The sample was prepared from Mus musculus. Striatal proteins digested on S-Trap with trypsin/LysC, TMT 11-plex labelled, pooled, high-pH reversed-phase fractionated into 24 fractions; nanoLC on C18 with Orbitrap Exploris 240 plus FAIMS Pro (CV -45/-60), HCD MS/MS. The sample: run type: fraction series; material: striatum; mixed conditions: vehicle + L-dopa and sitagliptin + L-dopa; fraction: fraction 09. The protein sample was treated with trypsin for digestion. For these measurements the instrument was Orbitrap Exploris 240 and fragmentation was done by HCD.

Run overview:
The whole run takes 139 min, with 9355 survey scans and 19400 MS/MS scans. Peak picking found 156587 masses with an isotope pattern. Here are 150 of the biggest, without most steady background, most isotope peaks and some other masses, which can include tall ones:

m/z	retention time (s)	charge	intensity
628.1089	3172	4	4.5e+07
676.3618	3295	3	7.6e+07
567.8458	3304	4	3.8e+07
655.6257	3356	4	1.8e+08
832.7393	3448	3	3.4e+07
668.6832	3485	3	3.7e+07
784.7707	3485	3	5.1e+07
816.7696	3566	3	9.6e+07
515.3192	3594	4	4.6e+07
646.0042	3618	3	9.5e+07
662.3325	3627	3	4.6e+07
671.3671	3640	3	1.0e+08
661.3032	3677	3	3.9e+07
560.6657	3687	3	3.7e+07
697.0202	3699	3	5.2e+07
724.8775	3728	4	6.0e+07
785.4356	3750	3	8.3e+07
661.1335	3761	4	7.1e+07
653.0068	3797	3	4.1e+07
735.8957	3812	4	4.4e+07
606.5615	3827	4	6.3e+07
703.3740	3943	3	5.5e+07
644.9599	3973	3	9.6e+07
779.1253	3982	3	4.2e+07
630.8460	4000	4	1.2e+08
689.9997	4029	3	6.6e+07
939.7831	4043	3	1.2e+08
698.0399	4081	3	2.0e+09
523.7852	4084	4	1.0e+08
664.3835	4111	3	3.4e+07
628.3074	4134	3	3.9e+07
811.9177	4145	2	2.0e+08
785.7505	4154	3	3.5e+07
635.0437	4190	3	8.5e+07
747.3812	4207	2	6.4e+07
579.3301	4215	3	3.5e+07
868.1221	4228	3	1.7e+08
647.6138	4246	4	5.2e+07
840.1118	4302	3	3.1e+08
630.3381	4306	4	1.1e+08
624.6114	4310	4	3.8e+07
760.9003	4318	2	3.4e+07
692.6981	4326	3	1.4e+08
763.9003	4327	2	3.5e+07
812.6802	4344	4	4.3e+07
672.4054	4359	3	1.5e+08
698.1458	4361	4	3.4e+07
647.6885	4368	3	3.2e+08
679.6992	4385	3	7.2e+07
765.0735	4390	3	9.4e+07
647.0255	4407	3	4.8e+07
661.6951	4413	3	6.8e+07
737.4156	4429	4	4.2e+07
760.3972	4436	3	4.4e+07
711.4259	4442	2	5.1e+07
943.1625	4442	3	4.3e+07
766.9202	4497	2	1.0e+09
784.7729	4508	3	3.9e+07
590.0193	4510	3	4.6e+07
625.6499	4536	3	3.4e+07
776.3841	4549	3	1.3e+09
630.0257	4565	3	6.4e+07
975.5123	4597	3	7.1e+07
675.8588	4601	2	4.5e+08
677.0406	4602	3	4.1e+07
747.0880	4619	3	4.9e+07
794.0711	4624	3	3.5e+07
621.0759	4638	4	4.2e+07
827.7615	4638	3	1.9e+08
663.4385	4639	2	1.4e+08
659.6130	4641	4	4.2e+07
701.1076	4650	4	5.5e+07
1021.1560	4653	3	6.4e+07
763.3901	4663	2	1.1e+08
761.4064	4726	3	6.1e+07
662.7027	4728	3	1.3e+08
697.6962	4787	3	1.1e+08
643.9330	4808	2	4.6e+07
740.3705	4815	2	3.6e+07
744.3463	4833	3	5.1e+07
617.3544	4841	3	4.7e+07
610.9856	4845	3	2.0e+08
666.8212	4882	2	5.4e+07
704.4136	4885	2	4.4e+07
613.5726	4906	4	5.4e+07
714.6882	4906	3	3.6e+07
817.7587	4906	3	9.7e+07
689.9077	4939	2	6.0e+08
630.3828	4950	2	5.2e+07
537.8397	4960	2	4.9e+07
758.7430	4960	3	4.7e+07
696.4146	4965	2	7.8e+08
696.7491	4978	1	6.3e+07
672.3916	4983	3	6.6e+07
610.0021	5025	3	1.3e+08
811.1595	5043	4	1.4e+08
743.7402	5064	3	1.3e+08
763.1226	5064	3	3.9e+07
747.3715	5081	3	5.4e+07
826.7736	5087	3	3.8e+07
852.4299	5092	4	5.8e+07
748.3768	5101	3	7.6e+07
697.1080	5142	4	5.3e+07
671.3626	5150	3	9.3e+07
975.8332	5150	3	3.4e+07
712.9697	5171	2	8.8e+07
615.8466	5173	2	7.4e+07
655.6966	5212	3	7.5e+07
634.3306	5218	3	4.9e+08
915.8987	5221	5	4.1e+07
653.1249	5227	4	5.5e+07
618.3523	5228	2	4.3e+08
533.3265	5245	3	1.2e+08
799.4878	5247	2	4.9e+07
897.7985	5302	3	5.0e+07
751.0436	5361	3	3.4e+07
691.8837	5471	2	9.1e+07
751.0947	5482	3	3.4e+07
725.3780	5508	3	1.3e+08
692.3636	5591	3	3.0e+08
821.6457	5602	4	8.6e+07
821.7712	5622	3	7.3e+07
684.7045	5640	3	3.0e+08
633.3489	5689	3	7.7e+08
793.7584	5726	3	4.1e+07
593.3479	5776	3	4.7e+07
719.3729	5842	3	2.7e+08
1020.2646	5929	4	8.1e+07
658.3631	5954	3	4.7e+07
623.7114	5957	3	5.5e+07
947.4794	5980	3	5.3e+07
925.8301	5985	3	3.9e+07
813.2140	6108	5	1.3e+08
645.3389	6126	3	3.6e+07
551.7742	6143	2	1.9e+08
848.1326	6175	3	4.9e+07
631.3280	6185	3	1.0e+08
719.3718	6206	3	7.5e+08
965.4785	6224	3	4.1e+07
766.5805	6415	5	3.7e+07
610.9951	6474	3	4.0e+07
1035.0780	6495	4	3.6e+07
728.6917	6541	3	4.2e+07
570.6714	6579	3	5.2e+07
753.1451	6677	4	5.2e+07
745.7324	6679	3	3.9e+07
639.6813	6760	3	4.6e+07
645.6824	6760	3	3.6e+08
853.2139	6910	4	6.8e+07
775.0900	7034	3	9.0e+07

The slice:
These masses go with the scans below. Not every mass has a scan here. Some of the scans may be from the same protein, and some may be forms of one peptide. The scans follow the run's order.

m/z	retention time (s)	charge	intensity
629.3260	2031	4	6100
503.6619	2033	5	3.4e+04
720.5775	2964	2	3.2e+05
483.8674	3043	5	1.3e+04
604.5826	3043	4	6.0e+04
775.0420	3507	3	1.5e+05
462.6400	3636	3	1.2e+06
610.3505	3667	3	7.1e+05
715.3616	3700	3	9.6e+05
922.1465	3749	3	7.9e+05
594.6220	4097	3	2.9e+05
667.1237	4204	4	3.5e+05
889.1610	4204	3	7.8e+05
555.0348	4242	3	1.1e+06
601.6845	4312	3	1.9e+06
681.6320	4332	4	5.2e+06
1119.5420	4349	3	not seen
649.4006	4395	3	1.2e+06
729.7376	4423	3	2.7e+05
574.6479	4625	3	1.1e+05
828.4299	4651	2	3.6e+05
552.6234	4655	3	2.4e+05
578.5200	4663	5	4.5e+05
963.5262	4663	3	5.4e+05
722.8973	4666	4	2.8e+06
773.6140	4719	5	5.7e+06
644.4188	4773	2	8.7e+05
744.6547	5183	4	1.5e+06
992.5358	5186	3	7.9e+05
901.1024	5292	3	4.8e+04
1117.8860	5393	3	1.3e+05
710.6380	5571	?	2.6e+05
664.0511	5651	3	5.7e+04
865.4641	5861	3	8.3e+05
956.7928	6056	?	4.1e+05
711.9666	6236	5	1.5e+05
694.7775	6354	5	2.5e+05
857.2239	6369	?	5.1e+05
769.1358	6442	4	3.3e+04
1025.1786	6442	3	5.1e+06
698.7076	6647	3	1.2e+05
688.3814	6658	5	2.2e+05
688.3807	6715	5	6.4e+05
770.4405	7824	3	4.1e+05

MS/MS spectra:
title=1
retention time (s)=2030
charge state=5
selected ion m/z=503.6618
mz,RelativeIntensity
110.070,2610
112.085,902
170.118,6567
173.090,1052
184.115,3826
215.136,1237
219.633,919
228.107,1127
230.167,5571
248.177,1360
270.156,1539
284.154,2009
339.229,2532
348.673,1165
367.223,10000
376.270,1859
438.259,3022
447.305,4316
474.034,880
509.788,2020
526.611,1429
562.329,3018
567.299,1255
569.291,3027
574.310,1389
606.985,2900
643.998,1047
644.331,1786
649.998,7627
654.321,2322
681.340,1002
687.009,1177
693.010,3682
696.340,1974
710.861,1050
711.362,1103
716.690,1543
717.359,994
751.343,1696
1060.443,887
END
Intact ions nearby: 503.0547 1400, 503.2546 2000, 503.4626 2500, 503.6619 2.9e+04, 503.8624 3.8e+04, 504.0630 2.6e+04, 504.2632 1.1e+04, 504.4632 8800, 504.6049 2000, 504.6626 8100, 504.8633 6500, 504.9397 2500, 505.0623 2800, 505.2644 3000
Interpreted peaks:
  110.070 imm. H
  112.085 imm. R-NH3
  184.115 b1 2+
  219.633 b2 2+
  230.167 tag ion
  284.154 b3 2+
  339.229 a1
  348.673 b4 2+
  367.223 b1
  376.270 y1
  438.259 b2
  447.305 y2
  509.788 y7 2+
  562.329 y3
  567.299 b3
  569.291 y12 3+
  574.310 y8 2+
  606.985 y13 3+
  649.998 y14 3+
  654.321 y9 2+
  693.010 y15 3+
  696.340 b4
  710.861 y10 2+
  711.362 y10 2+ M+1
  716.690 y16 3+
Ranked matches:
1. (tmt)-HAEELERLC(cam)ESNRVDAK(tmt)	high, 99%

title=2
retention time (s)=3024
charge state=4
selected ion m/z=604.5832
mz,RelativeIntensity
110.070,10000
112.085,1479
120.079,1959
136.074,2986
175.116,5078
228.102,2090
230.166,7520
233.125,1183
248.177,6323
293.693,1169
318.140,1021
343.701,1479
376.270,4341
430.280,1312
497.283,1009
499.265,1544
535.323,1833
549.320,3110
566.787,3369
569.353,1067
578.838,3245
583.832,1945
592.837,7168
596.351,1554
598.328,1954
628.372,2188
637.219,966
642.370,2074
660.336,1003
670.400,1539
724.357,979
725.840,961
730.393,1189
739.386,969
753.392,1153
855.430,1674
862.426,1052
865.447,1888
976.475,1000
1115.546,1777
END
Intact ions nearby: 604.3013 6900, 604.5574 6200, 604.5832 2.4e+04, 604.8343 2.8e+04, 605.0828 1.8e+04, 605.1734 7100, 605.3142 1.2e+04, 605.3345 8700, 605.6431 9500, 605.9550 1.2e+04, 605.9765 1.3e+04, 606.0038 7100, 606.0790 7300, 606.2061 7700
Interpreted peaks:
  112.085 imm. R-NH3
  136.074 imm. Y
  175.116 y1
  230.166 tag ion
  293.693 b3 2+
  318.140 int(PYG)
  343.701 y6 2+
  430.280 b2
  499.265 y4-NH3
  549.320 b8 2+
  566.787 y10 2+
  569.353 b3-NH3
  583.832 b9-H2O 2+
  592.837 b9 2+
  598.328 y5-NH3
  642.370 b10 2+
  670.400 b4-NH3
  724.357 y13 2+
  855.430 y8-NH3
  1115.546 y10-NH3
Ranked matches:
1. (tmt)-SLRTPLAESVPYGEAVANRR	fairly high, 90%

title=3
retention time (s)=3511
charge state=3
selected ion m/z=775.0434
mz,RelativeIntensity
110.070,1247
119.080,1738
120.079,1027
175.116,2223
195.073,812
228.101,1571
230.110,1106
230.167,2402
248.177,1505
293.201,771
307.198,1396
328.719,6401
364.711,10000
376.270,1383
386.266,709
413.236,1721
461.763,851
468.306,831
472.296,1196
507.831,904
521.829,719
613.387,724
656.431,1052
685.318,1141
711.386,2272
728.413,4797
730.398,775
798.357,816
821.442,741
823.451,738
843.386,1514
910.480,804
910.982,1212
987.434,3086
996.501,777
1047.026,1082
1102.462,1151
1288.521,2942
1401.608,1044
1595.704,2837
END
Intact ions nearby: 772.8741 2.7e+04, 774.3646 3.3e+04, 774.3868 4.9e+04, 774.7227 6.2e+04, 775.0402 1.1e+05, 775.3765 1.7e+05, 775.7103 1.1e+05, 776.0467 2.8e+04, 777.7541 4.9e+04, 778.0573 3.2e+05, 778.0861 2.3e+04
Interpreted peaks:
  120.079 imm. F
  175.116 y1
  230.167 tag ion
  307.198 b3 2+
  364.711 b4 2+
  386.266 b1
  413.236 b5 2+
  461.763 b6 2+
  468.306 b2-NH3
  613.387 b3
  685.318 y5
  711.386 b4-NH3
  728.413 b4
  798.357 y15 2+
  843.386 y7
  987.434 y9
  1102.462 y10
  1288.521 y12
  1401.608 y13
  1595.704 y15
Ranked matches:
1. (tmt)-RVQDPPLGEDGSSAFFSER	high, 99%

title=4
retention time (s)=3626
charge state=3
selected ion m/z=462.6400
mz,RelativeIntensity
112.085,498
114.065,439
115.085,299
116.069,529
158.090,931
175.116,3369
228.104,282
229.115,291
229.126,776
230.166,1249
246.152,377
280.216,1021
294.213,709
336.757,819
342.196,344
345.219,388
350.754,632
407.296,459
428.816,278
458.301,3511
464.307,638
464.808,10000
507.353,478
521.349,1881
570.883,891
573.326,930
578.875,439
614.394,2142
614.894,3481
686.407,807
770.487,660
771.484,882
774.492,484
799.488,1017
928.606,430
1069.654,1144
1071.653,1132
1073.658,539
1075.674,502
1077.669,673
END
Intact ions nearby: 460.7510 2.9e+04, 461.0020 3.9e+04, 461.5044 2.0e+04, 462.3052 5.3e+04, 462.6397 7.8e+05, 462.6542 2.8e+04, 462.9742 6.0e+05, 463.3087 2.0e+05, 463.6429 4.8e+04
Interpreted peaks:
  112.085 imm. R-NH3
  158.090 y1-NH3
  175.116 y1
  229.115 int(LD)
  229.126 y2-NH3
  230.166 tag ion
  246.152 y2
  294.213 b1 2+
  342.196 int(LLD)
  345.219 y3
  350.754 b2 2+
  407.296 b3 2+
  458.301 y4
  464.808 b4 2+
  521.349 b5 2+
  570.883 b6 2+
  573.326 y5
  686.407 y6
  799.488 y7
  928.606 b4
Ranked matches:
1. (tmt)-K(tmt)LLDIVAR	high, 99%

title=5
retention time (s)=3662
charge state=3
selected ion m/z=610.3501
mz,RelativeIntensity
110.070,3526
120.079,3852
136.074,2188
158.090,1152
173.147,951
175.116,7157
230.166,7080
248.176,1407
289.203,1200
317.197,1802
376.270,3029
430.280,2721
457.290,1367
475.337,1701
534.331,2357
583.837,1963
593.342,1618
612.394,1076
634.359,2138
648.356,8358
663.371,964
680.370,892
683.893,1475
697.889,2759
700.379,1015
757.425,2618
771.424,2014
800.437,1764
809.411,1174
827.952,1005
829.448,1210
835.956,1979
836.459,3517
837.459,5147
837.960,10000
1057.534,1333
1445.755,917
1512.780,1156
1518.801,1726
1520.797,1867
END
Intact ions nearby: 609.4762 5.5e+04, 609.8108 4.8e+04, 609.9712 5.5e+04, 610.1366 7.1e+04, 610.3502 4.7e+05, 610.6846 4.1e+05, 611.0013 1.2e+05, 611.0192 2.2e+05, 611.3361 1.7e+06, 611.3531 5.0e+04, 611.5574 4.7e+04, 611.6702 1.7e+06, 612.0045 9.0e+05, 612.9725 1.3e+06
Interpreted peaks:
  120.079 imm. F
  136.074 imm. Y
  158.090 y1-NH3
  175.116 y1
  230.166 tag ion
  289.203 a1
  317.197 b1
  430.280 b2
  534.331 y4
  583.837 b6 2+
  593.342 b3
  648.356 b7 2+
  663.371 y5
  680.370 b4
  697.889 b8 2+
  700.379 y9 2+
  771.424 b9 2+
  809.411 b5
Ranked matches:
1. (tmt)-SLYSEK(tmt)EVFIR	high, 99%

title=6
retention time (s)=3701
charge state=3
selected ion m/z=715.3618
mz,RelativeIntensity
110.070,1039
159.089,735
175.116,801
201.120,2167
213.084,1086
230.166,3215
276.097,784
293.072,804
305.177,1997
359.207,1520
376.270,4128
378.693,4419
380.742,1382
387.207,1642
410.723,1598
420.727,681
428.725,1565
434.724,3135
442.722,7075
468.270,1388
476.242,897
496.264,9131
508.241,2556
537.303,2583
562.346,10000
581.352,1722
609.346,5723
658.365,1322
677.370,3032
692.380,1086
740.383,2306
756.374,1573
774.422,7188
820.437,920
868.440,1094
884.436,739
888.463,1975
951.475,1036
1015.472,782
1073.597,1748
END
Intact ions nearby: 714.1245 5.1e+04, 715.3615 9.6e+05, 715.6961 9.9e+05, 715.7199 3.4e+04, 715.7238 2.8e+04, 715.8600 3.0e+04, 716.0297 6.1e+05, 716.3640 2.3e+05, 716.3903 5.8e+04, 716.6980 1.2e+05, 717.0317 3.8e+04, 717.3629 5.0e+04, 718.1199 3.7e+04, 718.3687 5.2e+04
Interpreted peaks:
  110.070 imm. H
  159.089 imm. W
  213.084 int(PD)
  230.166 tag ion
  276.097 int(M(ox)Q)
  305.177 b3 2+
  359.207 b1
  376.270 y1
  378.693 b4 2+
  442.722 b5 2+
  468.270 a2
  496.264 b2
  508.241 b6 2+
  562.346 y2
  581.352 a3
  609.346 b3
  677.370 y3
  692.380 b4-CH4SO
  756.374 b4
  774.422 y4
  820.437 b5-CH4SO
  884.436 b5
  888.463 y5
  951.475 b6-CH4SO
  1015.472 b6
Ranked matches:
1. (tmt)-EHIM(ox)QMLQNPDWK(tmt)	medium, 65%
2. (tmt)-EHIMQM(ox)LQNPDWK(tmt)	very low, 30%

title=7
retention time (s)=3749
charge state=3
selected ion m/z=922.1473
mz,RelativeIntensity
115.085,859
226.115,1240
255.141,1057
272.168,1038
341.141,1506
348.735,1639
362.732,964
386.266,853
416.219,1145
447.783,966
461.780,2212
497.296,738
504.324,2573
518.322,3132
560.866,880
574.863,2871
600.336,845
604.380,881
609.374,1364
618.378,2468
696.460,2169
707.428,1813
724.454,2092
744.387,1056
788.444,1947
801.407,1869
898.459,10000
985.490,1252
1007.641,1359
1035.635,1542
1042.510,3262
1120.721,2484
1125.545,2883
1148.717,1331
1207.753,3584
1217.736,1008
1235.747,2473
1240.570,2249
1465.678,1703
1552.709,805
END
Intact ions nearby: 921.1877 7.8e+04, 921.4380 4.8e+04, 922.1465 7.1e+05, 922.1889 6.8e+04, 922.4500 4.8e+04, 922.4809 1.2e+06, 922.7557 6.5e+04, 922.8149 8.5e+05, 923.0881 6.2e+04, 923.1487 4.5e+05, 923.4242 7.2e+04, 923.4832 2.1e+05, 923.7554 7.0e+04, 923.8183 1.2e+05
Interpreted peaks:
  226.115 int(QP)
  255.141 y2-NH3
  272.168 y2
  341.141 int(PQD)
  362.732 b4 2+
  386.266 b1
  416.219 y4
  461.780 b6 2+
  497.296 b2-NH3
  518.322 b7 2+
  574.863 b8 2+
  600.336 y6
  609.374 b9-H2O 2+
  618.378 b9 2+
  696.460 a4
  707.428 b4-NH3
  724.454 b4
  744.387 y8
  788.444 b12 2+
  801.407 y9
  898.459 y10
  985.490 y11
  1007.641 a7
  1035.635 b7
  1042.510 y12
  1120.721 a8
  1125.545 y13-CH4SO
  1148.717 b8
  1207.753 a9
  1217.736 b9-H2O
  1235.747 b9
  1240.570 y14-CH4SO
  1465.678 y16-CH4SO
  1552.709 y17-CH4SO
Ranked matches:
1. (tmt)-RQPIPTLLSPQDM(ox)GSPGGSALGSPR	high, 99%

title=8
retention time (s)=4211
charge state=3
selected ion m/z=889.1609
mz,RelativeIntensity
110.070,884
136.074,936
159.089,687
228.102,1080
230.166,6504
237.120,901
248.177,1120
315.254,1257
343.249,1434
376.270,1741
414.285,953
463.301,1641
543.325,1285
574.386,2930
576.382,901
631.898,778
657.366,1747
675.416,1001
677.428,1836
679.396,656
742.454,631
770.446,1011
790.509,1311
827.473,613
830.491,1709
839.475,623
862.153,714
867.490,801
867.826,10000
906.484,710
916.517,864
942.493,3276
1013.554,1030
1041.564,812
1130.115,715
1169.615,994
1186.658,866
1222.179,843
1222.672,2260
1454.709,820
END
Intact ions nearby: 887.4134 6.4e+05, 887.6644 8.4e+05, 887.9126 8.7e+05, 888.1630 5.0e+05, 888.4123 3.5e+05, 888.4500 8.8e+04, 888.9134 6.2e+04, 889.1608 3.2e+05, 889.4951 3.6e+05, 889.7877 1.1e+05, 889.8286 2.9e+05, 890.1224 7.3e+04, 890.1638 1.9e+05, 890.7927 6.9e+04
Interpreted peaks:
  230.166 tag ion
  315.254 a1
  343.249 b1
  376.270 y1
  414.285 b2
  463.301 y2
  543.325 b3
  574.386 y6 2+
  576.382 y3
  631.898 y7 2+
  657.366 b4
  675.416 y8 2+
  677.428 y4
  742.454 a5
  770.446 b5
  790.509 y5
  827.473 b6
  867.826 precursor-CH4SO 3+
  942.493 b7
  1041.564 b8
  1169.615 b9
  1454.709 b12-CH4SO
Ranked matches:
1. (tmt)-IAENLGDVQM(ox)SDK(tmt)ITISK(tmt)	high, 99%

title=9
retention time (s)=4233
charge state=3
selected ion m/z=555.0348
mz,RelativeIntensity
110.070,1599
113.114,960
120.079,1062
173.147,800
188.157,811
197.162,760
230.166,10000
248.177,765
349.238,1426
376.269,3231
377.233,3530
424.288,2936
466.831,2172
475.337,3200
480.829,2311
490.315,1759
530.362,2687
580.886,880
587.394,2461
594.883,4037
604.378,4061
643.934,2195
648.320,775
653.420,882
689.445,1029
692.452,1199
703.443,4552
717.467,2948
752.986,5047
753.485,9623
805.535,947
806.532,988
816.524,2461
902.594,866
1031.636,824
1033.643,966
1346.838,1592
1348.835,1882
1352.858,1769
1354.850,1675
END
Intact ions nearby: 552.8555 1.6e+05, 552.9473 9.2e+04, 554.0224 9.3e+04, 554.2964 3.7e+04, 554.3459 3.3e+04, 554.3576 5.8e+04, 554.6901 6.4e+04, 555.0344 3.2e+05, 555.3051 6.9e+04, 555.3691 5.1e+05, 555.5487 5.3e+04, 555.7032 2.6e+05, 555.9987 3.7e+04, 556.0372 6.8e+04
Interpreted peaks:
  120.079 imm. F
  230.166 tag ion
  349.238 a1
  376.269 y1
  377.233 b1
  424.288 b3 2+
  475.337 y2
  480.829 b4 2+
  490.315 b2
  530.362 b5 2+
  587.394 y6 2+
  594.883 b6 2+
  604.378 y3
  643.934 y7 2+
  703.443 y4
  816.524 y5
Ranked matches:
1. (tmt)-FIK(tmt)IVEVK(tmt)	high, 99%

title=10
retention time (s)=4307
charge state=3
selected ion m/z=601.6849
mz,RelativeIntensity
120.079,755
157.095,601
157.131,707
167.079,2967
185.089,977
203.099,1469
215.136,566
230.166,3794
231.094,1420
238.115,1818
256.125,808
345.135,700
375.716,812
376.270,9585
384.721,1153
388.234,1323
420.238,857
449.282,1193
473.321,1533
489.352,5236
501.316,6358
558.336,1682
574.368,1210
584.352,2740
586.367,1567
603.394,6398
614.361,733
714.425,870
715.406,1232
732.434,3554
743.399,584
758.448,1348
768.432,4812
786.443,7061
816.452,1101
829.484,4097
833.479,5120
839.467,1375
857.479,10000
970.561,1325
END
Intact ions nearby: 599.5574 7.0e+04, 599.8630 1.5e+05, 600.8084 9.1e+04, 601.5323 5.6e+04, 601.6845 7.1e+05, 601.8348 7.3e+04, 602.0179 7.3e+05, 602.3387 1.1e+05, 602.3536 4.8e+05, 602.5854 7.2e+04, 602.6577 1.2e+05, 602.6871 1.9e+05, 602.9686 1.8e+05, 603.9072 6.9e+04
Interpreted peaks:
  157.095 int(PS-CO)
  167.079 int(PS-H2O)
  185.089 int(PS)
  203.099 int(TE-CO)
  215.136 int(LT)
  230.166 tag ion
  231.094 int(TE)
  238.115 int(PSA-H2O)
  256.125 int(PSA)
  345.135 int(TEN)
  376.270 y1
  388.234 b2
  473.321 a3
  489.352 y2
  501.316 b3
  584.352 b4-H2O
  586.367 y3-NH3
  603.394 y3
  714.425 y4-H2O
  715.406 y4-NH3
  732.434 y4
  758.448 a6
  768.432 b6-H2O
  786.443 b6
  816.452 y5-NH3
  829.484 a7
  833.479 y5
  839.467 b7-H2O
  857.479 b7
  970.561 b8
Ranked matches:
1. (tmt)-TGLTPSAITENLK(tmt)	high, 99%

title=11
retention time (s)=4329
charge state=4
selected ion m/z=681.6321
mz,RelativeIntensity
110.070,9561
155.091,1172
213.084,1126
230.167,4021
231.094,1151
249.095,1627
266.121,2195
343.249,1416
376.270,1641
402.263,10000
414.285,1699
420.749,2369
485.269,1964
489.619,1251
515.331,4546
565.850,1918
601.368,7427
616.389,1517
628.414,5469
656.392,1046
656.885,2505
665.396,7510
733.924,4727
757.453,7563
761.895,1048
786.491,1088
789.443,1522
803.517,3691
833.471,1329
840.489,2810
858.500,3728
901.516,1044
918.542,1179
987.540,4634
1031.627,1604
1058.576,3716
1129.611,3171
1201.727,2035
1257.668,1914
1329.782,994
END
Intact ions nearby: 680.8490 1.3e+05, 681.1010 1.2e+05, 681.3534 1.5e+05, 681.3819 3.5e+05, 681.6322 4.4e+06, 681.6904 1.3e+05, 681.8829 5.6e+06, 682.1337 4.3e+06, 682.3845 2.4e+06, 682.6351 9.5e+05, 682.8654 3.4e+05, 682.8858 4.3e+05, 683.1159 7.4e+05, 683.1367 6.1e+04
Interpreted peaks:
  110.070 imm. H
  213.084 int(ET-H2O)
  230.167 tag ion
  231.094 int(ET)
  266.121 int(QH)
  343.249 b1
  376.270 y1
  402.263 y5 2+
  414.285 b2
  489.619 y11 3+
  515.331 b3
  565.850 y8 2+
  601.368 y9 2+
  616.389 y3-NH3
  628.414 b4
  656.392 y10-H2O 2+
  656.885 y10-NH3 2+
  665.396 y10 2+
  733.924 y11 2+
  757.453 b5
  761.895 b12 2+
  786.491 y5-NH3
  789.443 y12-NH3 2+
  803.517 y5
  833.471 y13 2+
  840.489 b6-H2O
  858.500 b6
  901.516 y6-NH3
  918.542 y6
  987.540 b7
  1031.627 y7
  1058.576 b8
  1129.611 b9
  1201.727 y9
  1257.668 b10
  1329.782 y10
Ranked matches:
1. (tmt)-LATLETEAAQHQAVIDGLTRK(tmt)	high, 99%

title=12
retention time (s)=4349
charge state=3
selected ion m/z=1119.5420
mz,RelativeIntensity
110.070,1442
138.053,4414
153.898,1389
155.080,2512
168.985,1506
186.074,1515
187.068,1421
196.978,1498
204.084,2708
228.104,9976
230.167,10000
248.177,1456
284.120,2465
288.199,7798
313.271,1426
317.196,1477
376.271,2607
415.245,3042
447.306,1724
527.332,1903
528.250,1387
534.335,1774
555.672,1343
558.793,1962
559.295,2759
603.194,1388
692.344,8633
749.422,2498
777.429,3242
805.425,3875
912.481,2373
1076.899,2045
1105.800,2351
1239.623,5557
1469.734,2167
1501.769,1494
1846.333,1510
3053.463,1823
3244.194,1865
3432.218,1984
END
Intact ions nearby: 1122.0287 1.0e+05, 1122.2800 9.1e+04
Interpreted peaks:
  230.167 tag ion
  317.196 b1
  376.271 y1
  447.306 y2
  527.332 b3
  534.335 y3
  749.422 y5
  912.481 y6
  1239.623 y9
Ranked matches:
1. (tmt)-SPIM(ox)NTNLETGELPGESTPTEYSQSAK(tmt) via the M+1 peak	medium, 80%
2. none of these	very low, 20%

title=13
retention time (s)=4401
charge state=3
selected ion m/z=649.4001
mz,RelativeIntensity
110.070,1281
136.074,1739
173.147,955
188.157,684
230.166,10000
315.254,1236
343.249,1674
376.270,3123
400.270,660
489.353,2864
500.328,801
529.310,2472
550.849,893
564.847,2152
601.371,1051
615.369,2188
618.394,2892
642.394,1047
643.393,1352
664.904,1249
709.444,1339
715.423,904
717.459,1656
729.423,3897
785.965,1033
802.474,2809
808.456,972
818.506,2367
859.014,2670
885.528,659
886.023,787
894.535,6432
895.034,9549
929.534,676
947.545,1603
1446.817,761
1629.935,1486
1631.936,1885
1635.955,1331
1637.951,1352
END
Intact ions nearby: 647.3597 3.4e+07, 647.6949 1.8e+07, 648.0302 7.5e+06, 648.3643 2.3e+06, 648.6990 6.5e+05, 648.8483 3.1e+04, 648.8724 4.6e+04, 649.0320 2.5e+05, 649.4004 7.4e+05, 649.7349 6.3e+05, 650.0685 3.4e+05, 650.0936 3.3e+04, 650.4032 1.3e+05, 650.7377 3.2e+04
Interpreted peaks:
  230.166 tag ion
  315.254 a1
  343.249 b1
  376.270 y1
  400.270 b2
  489.353 y2
  500.328 b5 2+
  529.310 b3
  564.847 b6 2+
  601.371 y3-NH3
  615.369 b7 2+
  618.394 y3
  642.394 b4
  643.393 precursor-H2O 3+
  664.904 b8 2+
  709.444 y8 2+
  717.459 y4
  729.423 b9 2+
  785.965 b10 2+
  802.474 y10 2+
  818.506 y5
  929.534 y6-H2O
  947.545 y6
Ranked matches:
1. (tmt)-LGELK(tmt)ETVELK(tmt)	high, 99%

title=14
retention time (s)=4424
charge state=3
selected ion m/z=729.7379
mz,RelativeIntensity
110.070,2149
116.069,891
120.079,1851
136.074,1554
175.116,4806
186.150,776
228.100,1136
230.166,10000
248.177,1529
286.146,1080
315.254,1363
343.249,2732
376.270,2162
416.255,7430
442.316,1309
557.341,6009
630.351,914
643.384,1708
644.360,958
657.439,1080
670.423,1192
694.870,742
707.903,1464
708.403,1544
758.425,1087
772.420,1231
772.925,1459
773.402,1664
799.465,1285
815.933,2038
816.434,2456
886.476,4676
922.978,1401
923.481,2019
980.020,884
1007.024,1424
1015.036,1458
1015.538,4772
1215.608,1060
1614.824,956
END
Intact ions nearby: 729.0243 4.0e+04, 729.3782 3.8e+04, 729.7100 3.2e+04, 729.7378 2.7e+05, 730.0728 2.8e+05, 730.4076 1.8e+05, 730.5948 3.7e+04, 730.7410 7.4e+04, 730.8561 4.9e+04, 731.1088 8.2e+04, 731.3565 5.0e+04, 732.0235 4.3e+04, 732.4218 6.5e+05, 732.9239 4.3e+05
Interpreted peaks:
  175.116 y1
  230.166 tag ion
  286.146 y2-NH3
  315.254 a1
  343.249 b1
  416.255 y3
  442.316 b2
  557.341 b3
  630.351 y8 2+
  643.384 b7 2+
  644.360 y5
  670.423 b4
  694.870 y9 2+
  707.903 b8 2+
  708.403 b8 2+ M+1
  772.420 b9 2+
  772.925 b9 2+ M+1
  773.402 y6
  799.465 b5
  815.933 y11 2+
  816.434 y11 2+ M+1
  886.476 b11 2+
  922.978 y13 2+
  923.481 y13 2+ M+1
Ranked matches:
1. (tmt)-LVDIEEK(tmt)EELDLQR	high, 99%

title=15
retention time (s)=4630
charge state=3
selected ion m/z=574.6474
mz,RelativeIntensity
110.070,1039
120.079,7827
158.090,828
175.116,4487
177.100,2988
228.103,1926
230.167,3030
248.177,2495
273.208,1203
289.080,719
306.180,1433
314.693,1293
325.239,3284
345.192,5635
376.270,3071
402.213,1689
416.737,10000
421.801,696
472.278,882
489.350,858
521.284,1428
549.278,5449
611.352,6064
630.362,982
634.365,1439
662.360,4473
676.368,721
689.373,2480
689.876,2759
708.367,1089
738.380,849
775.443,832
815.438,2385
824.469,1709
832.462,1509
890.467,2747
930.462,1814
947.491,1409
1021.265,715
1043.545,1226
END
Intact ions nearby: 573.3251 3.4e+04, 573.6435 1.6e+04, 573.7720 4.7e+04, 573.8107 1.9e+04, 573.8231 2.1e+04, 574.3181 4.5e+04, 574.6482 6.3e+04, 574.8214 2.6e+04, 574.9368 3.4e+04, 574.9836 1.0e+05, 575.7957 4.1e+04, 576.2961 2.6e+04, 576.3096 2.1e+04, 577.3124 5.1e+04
Interpreted peaks:
  120.079 imm. F
  158.090 y1-NH3
  175.116 y1
  230.167 tag ion
  306.180 y5-NH3 2+
  314.693 y5 2+
  345.192 b1
  402.213 b2
  416.737 y7 2+
  521.284 a3
  549.278 b3
  611.352 y5-NH3
  634.365 a4
  662.360 b4
  689.373 y12 2+
  689.876 y12 2+ M+1
  775.443 b5
  815.438 y7-NH3
  832.462 y7
  890.467 b6
  930.462 b7-NH3
  947.491 b7
  1043.545 y9-NH3
Ranked matches:
1. (tmt)-N(deam)GFLLDGFPRTVR	high, 99%

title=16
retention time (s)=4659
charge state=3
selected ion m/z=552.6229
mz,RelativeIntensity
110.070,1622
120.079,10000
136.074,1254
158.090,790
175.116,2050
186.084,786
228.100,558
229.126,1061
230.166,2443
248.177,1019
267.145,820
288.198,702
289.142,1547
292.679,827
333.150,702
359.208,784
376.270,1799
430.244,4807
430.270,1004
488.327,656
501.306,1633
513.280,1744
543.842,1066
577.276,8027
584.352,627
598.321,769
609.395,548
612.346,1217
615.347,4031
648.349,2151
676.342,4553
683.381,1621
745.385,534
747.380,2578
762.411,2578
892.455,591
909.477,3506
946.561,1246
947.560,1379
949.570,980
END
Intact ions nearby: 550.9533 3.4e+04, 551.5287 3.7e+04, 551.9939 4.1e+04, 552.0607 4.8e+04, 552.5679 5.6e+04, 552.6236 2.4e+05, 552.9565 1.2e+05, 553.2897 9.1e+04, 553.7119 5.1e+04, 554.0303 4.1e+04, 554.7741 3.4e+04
Interpreted peaks:
  120.079 imm. F
  158.090 y1-NH3
  175.116 y1
  186.084 int(NA)
  229.126 y2-NH3
  230.166 tag ion
  333.150 int(FNA)
  359.208 b1
  430.244 b2
  430.270 y4
  501.306 y5
  513.280 b3-CH4SO
  577.276 b3
  598.321 y6-NH3
  612.346 b4-CH4SO
  615.347 y6
  648.349 a4
  676.342 b4
  683.381 b5-CH4SO
  745.385 y7-NH3
  747.380 b5
  762.411 y7
  892.455 y8-NH3
  909.477 y8
Ranked matches:
1. (tmt)-EAM(ox)VAFFNAAIAR	high, 99%

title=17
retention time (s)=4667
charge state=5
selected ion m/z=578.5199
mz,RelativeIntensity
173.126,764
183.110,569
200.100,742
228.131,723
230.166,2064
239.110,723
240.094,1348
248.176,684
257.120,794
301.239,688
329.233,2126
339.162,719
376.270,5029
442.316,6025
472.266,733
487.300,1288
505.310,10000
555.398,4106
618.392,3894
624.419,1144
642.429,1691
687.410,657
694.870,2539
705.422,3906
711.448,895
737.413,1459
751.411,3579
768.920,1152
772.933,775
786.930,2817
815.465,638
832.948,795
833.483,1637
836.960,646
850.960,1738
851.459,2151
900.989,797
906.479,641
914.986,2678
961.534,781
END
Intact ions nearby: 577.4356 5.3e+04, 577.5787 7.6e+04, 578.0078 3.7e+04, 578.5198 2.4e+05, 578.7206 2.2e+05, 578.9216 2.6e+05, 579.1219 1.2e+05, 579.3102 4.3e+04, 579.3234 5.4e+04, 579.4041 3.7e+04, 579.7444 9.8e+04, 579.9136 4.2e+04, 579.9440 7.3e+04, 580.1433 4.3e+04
Interpreted peaks:
  200.100 int(AQ)
  228.131 int(QV)
  230.166 tag ion
  257.120 int(QQ)
  301.239 a1
  329.233 b1
  376.270 y1
  442.316 b2
  472.266 y6-H2O 2+
  487.300 y2-H2O
  505.310 y2
  555.398 b3
  618.392 y3
  624.419 b4-H2O
  642.429 b4
  687.410 y4-H2O
  694.870 b11 2+
  705.422 y4
  711.448 b5-H2O
  751.411 b12 2+
  786.930 b13 2+
  815.465 y5-H2O
  833.483 y5
  850.960 b14 2+
  851.459 b14 2+ M+1
  906.479 b15-NH3 2+
  914.986 b15 2+
  961.534 y6
Ranked matches:
1. (tmt)-VLLSSTESREGLAQQVQQSLEK(tmt)	high, 99%

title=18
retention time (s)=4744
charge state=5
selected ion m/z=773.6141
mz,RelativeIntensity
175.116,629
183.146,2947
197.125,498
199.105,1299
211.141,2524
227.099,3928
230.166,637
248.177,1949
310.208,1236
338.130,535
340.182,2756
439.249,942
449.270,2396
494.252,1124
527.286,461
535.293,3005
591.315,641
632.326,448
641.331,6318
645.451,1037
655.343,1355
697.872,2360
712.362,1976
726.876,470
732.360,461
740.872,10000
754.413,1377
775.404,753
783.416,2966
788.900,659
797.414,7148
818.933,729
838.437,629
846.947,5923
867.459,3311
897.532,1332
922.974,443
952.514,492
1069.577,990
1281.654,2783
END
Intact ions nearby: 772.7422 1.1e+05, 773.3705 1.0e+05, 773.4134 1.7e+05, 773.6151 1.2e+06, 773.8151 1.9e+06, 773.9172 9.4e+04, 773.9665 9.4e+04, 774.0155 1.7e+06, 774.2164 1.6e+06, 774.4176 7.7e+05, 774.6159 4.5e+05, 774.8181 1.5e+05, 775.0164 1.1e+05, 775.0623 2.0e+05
Interpreted peaks: no assignments
Ranked matches: no peptide assigned

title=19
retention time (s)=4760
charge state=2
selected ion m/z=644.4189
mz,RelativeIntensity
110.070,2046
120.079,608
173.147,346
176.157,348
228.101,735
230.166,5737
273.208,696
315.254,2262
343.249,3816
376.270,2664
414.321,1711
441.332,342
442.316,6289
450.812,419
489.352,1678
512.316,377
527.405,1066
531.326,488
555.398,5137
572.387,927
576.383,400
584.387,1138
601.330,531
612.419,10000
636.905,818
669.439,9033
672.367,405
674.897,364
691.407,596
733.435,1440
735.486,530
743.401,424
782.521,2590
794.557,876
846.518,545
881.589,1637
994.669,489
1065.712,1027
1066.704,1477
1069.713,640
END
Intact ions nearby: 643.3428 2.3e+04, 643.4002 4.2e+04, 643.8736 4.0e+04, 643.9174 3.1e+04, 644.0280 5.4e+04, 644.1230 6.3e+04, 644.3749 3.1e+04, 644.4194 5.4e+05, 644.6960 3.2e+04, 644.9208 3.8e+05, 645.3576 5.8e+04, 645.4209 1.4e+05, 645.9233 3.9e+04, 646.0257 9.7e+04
Interpreted peaks:
  230.166 tag ion
  315.254 a1
  343.249 b1
  376.270 y1
  414.321 a2
  442.316 b2
  489.352 y2
  527.405 a3
  555.398 b3
  572.387 y3-CH4SO
  612.419 precursor-CH4SO 2+
  669.439 y4-CH4SO
  733.435 y4
  735.486 b5-CH4SO
  782.521 y5-CH4SO
  846.518 y5
  881.589 y6-CH4SO
Ranked matches:
1. (tmt)-LVLPM(ox)IK(tmt)	medium, 65%
2. none of these	very low, 35%

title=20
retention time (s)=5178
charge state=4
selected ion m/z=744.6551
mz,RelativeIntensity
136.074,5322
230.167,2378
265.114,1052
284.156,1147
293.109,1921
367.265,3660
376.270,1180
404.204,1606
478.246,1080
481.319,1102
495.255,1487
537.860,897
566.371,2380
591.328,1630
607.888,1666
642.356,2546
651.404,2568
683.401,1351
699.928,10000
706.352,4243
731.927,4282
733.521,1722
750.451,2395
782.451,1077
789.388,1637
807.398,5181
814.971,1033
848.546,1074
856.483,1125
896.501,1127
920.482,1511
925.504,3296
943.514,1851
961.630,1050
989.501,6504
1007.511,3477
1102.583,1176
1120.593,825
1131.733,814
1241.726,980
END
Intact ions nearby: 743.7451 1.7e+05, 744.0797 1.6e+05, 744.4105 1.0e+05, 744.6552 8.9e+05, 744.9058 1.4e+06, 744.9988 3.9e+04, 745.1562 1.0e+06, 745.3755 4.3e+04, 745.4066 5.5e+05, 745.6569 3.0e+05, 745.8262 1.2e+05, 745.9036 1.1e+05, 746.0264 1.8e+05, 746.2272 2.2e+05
Interpreted peaks:
  136.074 imm. Y
  230.167 tag ion
  265.114 int(YE-CO)
  293.109 int(YE)
  367.265 y2 2+
  376.270 y1
  478.246 b2
  481.319 y4 2+
  537.860 y5 2+
  566.371 y6 2+
  591.328 b3
  642.356 b4-CH4SO
  651.404 y8-CH4SO 2+
  683.401 y8 2+
  699.928 y9-CH4SO 2+
  706.352 b4
  731.927 y9 2+
  733.521 y2
  750.451 y10-CH4SO 2+
  782.451 y10 2+
  789.388 b5-H2O
  807.398 b5
  848.546 y3
  856.483 b6-CH4SO
  920.482 b6
  943.514 b7-CH4SO
  961.630 y4
  989.501 b7-H2O
  1007.511 b7
  1102.583 b8-H2O
  1120.593 b8
  1131.733 y6
Ranked matches:
1. (tmt)-M(ox)TLDTLSIYETPSM(ox)GLLDK(tmt)K(tmt)	high, 99%

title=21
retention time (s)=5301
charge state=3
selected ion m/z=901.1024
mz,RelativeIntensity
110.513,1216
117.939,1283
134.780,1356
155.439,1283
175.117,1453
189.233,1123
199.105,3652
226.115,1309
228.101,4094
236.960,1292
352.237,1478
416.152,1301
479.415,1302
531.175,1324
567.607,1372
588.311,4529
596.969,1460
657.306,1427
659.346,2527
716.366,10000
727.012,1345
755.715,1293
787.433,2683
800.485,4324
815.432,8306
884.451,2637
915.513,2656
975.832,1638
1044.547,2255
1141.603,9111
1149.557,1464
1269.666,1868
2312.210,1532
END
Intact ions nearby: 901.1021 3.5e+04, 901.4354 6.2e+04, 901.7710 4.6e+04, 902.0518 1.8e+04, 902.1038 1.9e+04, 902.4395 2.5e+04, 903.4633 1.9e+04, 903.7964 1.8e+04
Interpreted peaks:
  175.117 y1
  199.105 int(PT)
  226.115 int(GAP)
  416.152 int(PTGC(cam))
  531.175 int(PTGC(cam)D)
  588.311 b4
  659.346 b5
  716.366 b6
  800.485 y7
  815.432 b7
  884.451 b8-H2O
  915.513 y8
  1044.547 y9
  1141.603 y10
  1269.666 y12
Ranked matches:
1. (tmt)-GATEAGVSPTGC(cam)DGAPEDSLAQLLR	fairly high, 90%

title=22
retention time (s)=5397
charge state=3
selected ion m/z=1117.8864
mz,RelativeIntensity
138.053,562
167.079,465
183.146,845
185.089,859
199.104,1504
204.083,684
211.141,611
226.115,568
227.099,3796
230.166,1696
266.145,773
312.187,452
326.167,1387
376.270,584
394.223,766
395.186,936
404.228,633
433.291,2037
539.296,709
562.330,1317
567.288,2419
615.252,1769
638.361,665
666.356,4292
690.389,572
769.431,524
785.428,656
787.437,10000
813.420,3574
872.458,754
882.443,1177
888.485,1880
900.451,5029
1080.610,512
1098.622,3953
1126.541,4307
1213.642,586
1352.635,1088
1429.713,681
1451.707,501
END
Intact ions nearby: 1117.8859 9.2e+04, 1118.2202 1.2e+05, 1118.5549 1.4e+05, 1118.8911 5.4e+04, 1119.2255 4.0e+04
Interpreted peaks:
  167.079 int(SP-H2O)
  183.146 int(PL-CO)
  185.089 int(SP)
  199.104 int(TP)
  211.141 int(PL)
  226.115 int(PQ)
  227.099 int(PE)
  230.166 tag ion
  312.187 int(PLT)
  326.167 int(PEV)
  376.270 y1
  394.223 y5 2+
  404.228 b2
  433.291 y2
  539.296 a3
  562.330 y3
  567.288 b3
  615.252 int(PSVSED)
  638.361 a4
  666.356 b4
  690.389 y4
  769.431 y5-H2O
  785.428 a5
  787.437 y5
  813.420 b5
  872.458 a6
  882.443 b6-H2O
  888.485 y6
  900.451 b6
  1080.610 y8-H2O
  1098.622 y8
  1126.541 b8
  1213.642 y9
  1352.635 b10
  1429.713 y11
  1451.707 b11
Ranked matches:
1. (tmt)-SSYVFSPEPEVSTPSVSEDPLTPQEGK(tmt)	high, 99%

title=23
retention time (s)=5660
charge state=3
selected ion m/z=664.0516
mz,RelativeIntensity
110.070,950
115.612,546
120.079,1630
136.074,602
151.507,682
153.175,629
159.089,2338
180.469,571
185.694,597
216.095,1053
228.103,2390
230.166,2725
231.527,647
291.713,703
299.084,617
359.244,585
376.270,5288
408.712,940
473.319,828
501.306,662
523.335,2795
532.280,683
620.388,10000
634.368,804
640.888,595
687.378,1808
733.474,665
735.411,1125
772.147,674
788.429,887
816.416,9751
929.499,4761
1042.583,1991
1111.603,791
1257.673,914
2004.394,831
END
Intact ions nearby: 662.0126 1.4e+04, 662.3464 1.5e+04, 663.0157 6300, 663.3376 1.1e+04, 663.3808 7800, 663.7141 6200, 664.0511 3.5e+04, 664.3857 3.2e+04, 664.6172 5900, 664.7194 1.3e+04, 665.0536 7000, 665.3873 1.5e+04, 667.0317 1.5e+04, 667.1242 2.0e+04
Interpreted peaks:
  120.079 imm. F
  216.095 int(SQ)
  230.166 tag ion
  359.244 y1-NH3
  376.270 y1
  408.712 b4 2+
  523.335 y2
  620.388 y3
  687.378 b3
  733.474 y4
  788.429 a4
  816.416 b4
  929.499 b5
  1042.583 b6
  1111.603 b7-H2O
  1257.673 b8
Ranked matches:
1. (tmt)-K(succ)TQEILSQLPFK(tmt)	fairly high, 90%

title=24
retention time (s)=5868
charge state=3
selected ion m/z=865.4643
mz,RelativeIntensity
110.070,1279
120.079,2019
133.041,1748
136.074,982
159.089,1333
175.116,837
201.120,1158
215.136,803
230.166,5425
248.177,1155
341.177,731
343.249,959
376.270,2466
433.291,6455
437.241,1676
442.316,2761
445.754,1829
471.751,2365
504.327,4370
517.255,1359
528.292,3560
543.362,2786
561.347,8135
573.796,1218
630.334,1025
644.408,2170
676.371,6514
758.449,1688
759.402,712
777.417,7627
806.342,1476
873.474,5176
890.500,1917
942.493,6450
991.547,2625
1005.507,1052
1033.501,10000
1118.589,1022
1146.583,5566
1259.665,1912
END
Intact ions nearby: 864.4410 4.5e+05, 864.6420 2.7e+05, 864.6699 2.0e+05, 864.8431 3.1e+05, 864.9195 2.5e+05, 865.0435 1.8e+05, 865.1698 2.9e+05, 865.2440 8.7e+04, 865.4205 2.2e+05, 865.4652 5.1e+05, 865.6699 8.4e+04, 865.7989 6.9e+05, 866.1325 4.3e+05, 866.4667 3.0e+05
Interpreted peaks:
  133.041 imm. C(cam)
  201.120 int(VT)
  215.136 int(TL)
  230.166 tag ion
  343.249 b1
  376.270 y1
  433.291 y2
  437.241 y7-NH3 2+
  442.316 b2
  445.754 y7 2+
  504.327 y3
  543.362 b3
  561.347 y4
  644.408 b4
  676.371 y5
  758.449 b5
  759.402 y6-H2O
  777.417 y6
  873.474 b6
  890.500 y7
  991.547 y8
  1005.507 a7
  1033.501 b7
  1118.589 a8
  1146.583 b8
  1259.665 b9
Ranked matches:
1. (tmt)-LVTTNDC(cam)ILSSAVTLTN(deam)GAGK(tmt)	high, 99%

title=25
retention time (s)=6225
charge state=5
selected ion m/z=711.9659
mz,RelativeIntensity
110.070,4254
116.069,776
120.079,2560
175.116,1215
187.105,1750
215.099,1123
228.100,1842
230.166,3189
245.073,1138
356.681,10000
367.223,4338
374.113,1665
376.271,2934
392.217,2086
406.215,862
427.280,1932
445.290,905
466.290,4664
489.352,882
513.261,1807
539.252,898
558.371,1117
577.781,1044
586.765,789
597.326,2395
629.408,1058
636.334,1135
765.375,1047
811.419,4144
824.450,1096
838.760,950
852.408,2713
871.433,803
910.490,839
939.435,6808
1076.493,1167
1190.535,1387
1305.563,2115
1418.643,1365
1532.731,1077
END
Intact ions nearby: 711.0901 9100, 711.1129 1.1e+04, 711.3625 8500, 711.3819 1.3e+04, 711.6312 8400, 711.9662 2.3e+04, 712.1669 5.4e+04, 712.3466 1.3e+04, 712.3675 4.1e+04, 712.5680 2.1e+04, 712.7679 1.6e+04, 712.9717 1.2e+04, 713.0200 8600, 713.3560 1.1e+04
Interpreted peaks:
  110.070 imm. H
  120.079 imm. F
  175.116 y1
  187.105 int(DV-CO)
  215.099 int(DV)
  230.166 tag ion
  245.073 int(DE)
  356.681 b4 2+
  367.223 b1
  374.113 int(DEE)
  406.215 b5 2+
  427.280 int(SK(tmt)-H2O)
  445.290 int(SK(tmt))
  466.290 b2
  513.261 b7 2+
  558.371 int(LSK(tmt))
  577.781 b8 2+
  586.765 y10-H2O 2+
  597.326 b3
  629.408 int(SK(tmt)LA)
  636.334 y5
  765.375 y6
  811.419 b5
  852.408 y7
  910.490 b6
  939.435 y8
  1076.493 y9
  1190.535 y10
  1305.563 y11
  1418.643 y12
Ranked matches:
1. (tmt)-HVMDVVDEELSK(tmt)LALLDNHSSEFNVTR	high, 99%

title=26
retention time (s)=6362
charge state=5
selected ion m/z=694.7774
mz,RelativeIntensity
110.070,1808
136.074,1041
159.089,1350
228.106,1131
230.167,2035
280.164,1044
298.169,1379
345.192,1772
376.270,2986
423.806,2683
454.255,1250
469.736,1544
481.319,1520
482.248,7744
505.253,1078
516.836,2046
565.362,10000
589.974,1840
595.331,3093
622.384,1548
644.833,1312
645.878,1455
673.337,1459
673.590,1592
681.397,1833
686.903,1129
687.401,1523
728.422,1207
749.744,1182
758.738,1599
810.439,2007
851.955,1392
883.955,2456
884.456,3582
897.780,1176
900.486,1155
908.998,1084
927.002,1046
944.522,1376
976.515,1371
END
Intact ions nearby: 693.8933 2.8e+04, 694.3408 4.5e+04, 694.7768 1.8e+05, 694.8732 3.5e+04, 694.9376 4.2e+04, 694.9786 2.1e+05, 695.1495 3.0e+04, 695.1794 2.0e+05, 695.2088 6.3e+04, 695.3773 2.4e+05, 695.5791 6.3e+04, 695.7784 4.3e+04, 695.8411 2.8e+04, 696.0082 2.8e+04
Interpreted peaks:
  110.070 imm. H
  230.167 tag ion
  298.169 b3 2+
  345.192 b1
  376.270 y1
  423.806 y3 2+
  454.255 a2
  469.736 b6 2+
  481.319 y4 2+
  482.248 b2
  505.253 b7 2+
  516.836 y5 2+
  565.362 y6 2+
  595.331 b3
  622.384 y7 2+
  686.903 y8 2+
  687.401 y8 2+ M+1
  810.439 b12 2+
  883.955 b13 2+
  884.456 b13 2+ M+1
Ranked matches:
1. (tmt)-DHIIDDALVRLEM(ox)IAM(ox)ENPADLK(tmt)K(tmt)	high, 99%

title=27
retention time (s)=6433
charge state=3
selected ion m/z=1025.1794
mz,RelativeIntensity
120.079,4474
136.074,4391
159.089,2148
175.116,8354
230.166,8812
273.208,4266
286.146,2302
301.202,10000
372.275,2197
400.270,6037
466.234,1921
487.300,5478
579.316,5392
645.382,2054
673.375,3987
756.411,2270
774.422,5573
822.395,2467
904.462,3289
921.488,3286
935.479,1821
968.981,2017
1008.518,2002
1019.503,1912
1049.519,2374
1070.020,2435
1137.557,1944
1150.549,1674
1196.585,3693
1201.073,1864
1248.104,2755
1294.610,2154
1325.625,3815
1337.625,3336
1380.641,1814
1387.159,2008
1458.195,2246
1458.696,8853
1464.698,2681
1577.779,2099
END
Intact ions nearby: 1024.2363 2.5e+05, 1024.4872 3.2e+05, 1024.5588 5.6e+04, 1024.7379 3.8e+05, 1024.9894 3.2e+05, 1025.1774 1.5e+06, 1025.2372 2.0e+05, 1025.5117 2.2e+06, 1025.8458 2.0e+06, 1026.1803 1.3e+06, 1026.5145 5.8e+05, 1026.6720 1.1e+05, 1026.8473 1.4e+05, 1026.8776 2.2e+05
Interpreted peaks:
  120.079 imm. F
  136.074 imm. Y
  159.089 imm. W
  175.116 y1
  230.166 tag ion
  273.208 a1
  286.146 y2-NH3
  301.202 b1
  372.275 a2
  400.270 b2
  466.234 y3
  487.300 b3
  579.316 y4
  645.382 a4
  673.375 b4
  756.411 b5-H2O
  774.422 b5
  822.395 y6
  904.462 y14 2+
  921.488 b6
  935.479 y7
  968.981 y15 2+
  1008.518 b7
  1019.503 precursor-NH3 3+
  1049.519 y8
  1070.020 b16 2+
  1137.557 b8
  1150.549 y18 2+
  1196.585 y9
  1201.073 y19 2+
  1248.104 b19 2+
  1325.625 y10
  1337.625 y21 2+
  1380.641 b10
  1387.159 y22 2+
  1464.698 y11-NH3
  1577.779 y12-NH3
Ranked matches:
1. (tmt)-AVSWTFSEENVIREFNLNELYQR	high, 99%

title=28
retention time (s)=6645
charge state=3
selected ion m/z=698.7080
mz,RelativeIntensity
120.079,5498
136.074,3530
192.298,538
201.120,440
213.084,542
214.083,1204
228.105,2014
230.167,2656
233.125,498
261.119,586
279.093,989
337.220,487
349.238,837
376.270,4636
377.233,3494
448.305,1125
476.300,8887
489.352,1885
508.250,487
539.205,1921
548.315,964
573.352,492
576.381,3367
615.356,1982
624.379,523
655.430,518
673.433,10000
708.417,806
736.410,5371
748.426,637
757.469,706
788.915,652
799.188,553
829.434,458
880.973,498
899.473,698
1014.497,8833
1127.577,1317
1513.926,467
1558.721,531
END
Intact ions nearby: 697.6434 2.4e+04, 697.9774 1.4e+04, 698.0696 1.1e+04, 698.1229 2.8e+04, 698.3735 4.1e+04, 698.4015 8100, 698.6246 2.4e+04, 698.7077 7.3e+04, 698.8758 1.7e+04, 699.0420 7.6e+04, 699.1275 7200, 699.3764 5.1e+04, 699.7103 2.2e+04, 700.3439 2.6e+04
Interpreted peaks:
  120.079 imm. F
  136.074 imm. Y
  201.120 int(SL)
  230.167 tag ion
  233.125 int(PY-CO)
  261.119 int(PY)
  279.093 int(YD)
  337.220 y4 2+
  349.238 a1
  376.270 y1
  377.233 b1
  448.305 a2
  476.300 b2
  489.352 y2
  539.205 int(PYYD)
  573.352 b3
  576.381 y3
  673.433 y4
  708.417 a4
  736.410 b4
  899.473 b5
  1014.497 b6
  1127.577 b7
Ranked matches:
1. (tmt)-FVPYYDLFM(ox)PSLK(tmt)	high, 99%

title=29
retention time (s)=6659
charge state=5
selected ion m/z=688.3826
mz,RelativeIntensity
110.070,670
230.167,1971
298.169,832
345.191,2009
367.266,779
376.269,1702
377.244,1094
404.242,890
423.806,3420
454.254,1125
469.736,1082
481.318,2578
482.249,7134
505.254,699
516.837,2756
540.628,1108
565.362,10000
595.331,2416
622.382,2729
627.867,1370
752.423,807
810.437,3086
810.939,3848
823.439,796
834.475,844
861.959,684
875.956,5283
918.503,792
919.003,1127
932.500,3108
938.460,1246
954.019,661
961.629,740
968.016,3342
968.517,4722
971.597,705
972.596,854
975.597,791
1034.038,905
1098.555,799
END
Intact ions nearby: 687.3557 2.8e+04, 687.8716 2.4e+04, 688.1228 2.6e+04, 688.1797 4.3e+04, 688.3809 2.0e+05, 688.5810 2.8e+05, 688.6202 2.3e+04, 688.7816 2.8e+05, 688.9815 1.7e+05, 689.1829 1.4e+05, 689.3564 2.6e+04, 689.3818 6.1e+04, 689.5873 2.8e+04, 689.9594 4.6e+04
Against scan 26, the neutral mass is about 31.97 Da lighter. The peaks in common include scan 26's b7 2+, b12 2+, y1, y3 2+, y4 2+, y5 2+, y6 2+ and y7 2+.
Interpreted peaks:
  110.070 imm. H
  230.167 tag ion
  298.169 b3 2+
  345.191 b1
  367.266 y2 2+
  376.269 y1
  377.244 y6 3+
  423.806 y3 2+
  454.254 a2
  469.736 b6 2+
  481.318 y4 2+
  482.249 b2
  505.254 b7 2+
  516.837 y5 2+
  540.628 b12 3+
  565.362 y6 2+
  595.331 b3
  622.382 y7 2+
  752.423 y9 2+
  810.437 b12 2+
  810.939 b12 2+ M+1
  823.439 b5
  875.956 b13 2+
  932.500 b14 2+
  938.460 b6
  961.629 y4
  968.016 b15 2+
  968.517 b15 2+ M+1
Ranked matches:
1. (tmt)-DHIIDDALVRLEMIAMENPADLK(tmt)K(tmt)	fairly high, 90%

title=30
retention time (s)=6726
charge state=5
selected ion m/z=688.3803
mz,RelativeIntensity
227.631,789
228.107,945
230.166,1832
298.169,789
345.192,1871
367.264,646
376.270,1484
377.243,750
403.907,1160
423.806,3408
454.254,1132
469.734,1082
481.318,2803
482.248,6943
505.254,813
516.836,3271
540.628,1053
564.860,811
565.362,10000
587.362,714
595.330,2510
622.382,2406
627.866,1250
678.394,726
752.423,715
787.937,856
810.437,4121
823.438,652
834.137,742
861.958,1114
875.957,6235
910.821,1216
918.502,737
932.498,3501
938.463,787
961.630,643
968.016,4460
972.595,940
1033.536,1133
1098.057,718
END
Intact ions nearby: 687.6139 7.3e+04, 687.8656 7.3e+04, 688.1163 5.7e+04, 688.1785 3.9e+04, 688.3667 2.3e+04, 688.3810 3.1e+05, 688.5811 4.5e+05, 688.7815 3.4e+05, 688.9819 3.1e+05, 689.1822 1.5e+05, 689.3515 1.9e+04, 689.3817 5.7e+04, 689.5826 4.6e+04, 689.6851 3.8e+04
Same precursor as scan 29. Shared peaks include that scan's y3 2+, y4, y4 2+, y5 2+, y6 2+, y6 3+, y7 2+ and y9 2+.
Interpreted peaks:
  230.166 tag ion
  298.169 b3 2+
  345.192 b1
  367.264 y2 2+
  376.270 y1
  377.243 y6 3+
  423.806 y3 2+
  454.254 a2
  469.734 b6 2+
  481.318 y4 2+
  482.248 b2
  505.254 b7 2+
  516.836 y5 2+
  540.628 b12 3+
  565.362 y6 2+
  595.330 b3
  622.382 y7 2+
  678.394 y8-NH3 2+
  752.423 y9 2+
  787.937 y10 2+
  810.437 b12 2+
  823.438 b5
  834.137 y18 3+
  875.957 b13 2+
  910.821 y20 3+
  932.498 b14 2+
  938.463 b6
  961.630 y4
  968.016 b15 2+
  1033.536 b16 2+
  1098.057 b17 2+
Ranked matches:
1. (tmt)-DHIIDDALVRLEMIAMENPADLK(tmt)K(tmt)	high, 99%

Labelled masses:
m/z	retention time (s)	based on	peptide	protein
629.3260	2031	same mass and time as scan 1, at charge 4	(tmt)-HAEELERLC(cam)ESNRVDAK(tmt)	Srp68
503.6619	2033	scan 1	(tmt)-HAEELERLC(cam)ESNRVDAK(tmt)	Srp68
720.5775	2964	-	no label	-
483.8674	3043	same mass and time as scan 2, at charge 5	(tmt)-SLRTPLAESVPYGEAVANRR	Ppp1r21
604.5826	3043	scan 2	(tmt)-SLRTPLAESVPYGEAVANRR	Ppp1r21
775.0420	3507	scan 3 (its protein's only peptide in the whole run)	(tmt)-RVQDPPLGEDGSSAFFSER	Svil (rests on one peptide)
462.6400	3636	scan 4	(tmt)-K(tmt)LLDIVAR	Trap1
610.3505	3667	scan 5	(tmt)-SLYSEK(tmt)EVFIR	Trap1
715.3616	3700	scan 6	(tmt)-EHIM(ox)QMLQNPDWK(tmt) (site uncertain)	Ipo5
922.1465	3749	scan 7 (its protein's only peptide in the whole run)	(tmt)-RQPIPTLLSPQDM(ox)GSPGGSALGSPR	Srcin1 (rests on one peptide)
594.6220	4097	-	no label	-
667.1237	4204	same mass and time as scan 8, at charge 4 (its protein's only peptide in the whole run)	(tmt)-IAENLGDVQM(ox)SDK(tmt)ITISK(tmt)	Clpb (rests on one peptide)
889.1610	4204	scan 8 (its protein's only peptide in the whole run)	(tmt)-IAENLGDVQM(ox)SDK(tmt)ITISK(tmt)	Clpb (rests on one peptide)
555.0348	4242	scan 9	(tmt)-FIK(tmt)IVEVK(tmt)	Lonp1
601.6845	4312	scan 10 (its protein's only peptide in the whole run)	(tmt)-TGLTPSAITENLK(tmt)	Paat (rests on one peptide)
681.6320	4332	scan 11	(tmt)-LATLETEAAQHQAVIDGLTRK(tmt)	Ppp1r21
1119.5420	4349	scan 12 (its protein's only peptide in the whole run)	(tmt)-SPIM(ox)NTNLETGELPGESTPTEYSQSAK(tmt) via the M+1 peak (uncertain)	Clcc1, if the peptide is right (rests on one peptide)
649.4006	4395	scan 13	(tmt)-LGELK(tmt)ETVELK(tmt)	Golga2
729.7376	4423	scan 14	(tmt)-LVDIEEK(tmt)EELDLQR	Rasa4
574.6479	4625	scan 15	(tmt)-N(deam)GFLLDGFPRTVR	Ak2
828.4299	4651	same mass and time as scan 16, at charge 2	(tmt)-EAM(ox)VAFFNAAIAR	Golga2
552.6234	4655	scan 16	(tmt)-EAM(ox)VAFFNAAIAR	Golga2
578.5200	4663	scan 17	(tmt)-VLLSSTESREGLAQQVQQSLEK(tmt)	Ppp1r21
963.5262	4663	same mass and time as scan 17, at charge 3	(tmt)-VLLSSTESREGLAQQVQQSLEK(tmt)	Ppp1r21
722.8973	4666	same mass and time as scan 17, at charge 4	(tmt)-VLLSSTESREGLAQQVQQSLEK(tmt)	Ppp1r21
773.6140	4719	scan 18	no label	-
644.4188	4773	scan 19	(tmt)-LVLPM(ox)IK(tmt) (uncertain)	Ipo5, if the peptide is right
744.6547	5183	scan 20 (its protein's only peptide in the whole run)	(tmt)-M(ox)TLDTLSIYETPSM(ox)GLLDK(tmt)K(tmt)	Eif3b (rests on one peptide)
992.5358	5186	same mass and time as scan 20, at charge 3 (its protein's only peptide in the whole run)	(tmt)-M(ox)TLDTLSIYETPSM(ox)GLLDK(tmt)K(tmt)	Eif3b (rests on one peptide)
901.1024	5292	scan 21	(tmt)-GATEAGVSPTGC(cam)DGAPEDSLAQLLR	Rasa4
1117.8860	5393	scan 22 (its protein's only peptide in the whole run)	(tmt)-SSYVFSPEPEVSTPSVSEDPLTPQEGK(tmt)	Znf827 (rests on one peptide)
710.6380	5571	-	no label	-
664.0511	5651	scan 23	(tmt)-K(succ)TQEILSQLPFK(tmt)	Glrx
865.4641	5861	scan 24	(tmt)-LVTTNDC(cam)ILSSAVTLTN(deam)GAGK(tmt)	Ppp1r21
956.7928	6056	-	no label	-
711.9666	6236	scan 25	(tmt)-HVMDVVDEELSK(tmt)LALLDNHSSEFNVTR	Lonp1
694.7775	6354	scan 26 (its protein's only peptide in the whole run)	(tmt)-DHIIDDALVRLEM(ox)IAM(ox)ENPADLK(tmt)K(tmt)	Ube3a (rests on one peptide)
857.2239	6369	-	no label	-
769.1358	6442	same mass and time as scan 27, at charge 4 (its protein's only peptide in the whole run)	(tmt)-AVSWTFSEENVIREFNLNELYQR	Tmx2 (rests on one peptide)
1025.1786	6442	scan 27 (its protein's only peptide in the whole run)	(tmt)-AVSWTFSEENVIREFNLNELYQR	Tmx2 (rests on one peptide)
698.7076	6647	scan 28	(tmt)-FVPYYDLFM(ox)PSLK(tmt)	Ipo5
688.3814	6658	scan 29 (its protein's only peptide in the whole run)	(tmt)-DHIIDDALVRLEMIAMENPADLK(tmt)K(tmt)	Ube3a (rests on one peptide)
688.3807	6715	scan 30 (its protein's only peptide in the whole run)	(tmt)-DHIIDDALVRLEMIAMENPADLK(tmt)K(tmt)	Ube3a (rests on one peptide)
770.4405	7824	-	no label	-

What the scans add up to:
- Scans 2, 11, 17 and 24: 4 peptides of Protein phosphatase 1 regulatory subunit 21 (Ppp1r21, Q3TDD9). These scans cover residues 144-164, 462-482 and 530-571 of its 780 residues.
- Scans 4 and 5: 2 peptides of Heat shock protein 75 kDa, mitochondrial (Trap1, Q9CQN1). These scans cover residues 98-116 of its 706 residues.
- Scans 6 and 28: 2 peptides of Importin-5 (Ipo5, Q8BKC5). These scans cover residues 361-373 and 527-539 of its 1097 residues. Scan 19 may belong here too.
- Scans 9 and 25: 2 peptides of Lon protease homolog, mitochondrial (Lonp1, Q8CGK3). These scans cover residues 126-133 and 422-448 of its 949 residues.
- Scans 13 and 16: 2 peptides of Golgin subfamily A member 2 (Golga2, Q921M4). These scans cover residues 591-601 and 731-743 of its 999 residues.
- Scans 14 and 21: 2 peptides of Ras GTPase-activating protein 4 (Rasa4, Q6PFQ7). These scans cover residues 545-558 and 749-773 of its 802 residues.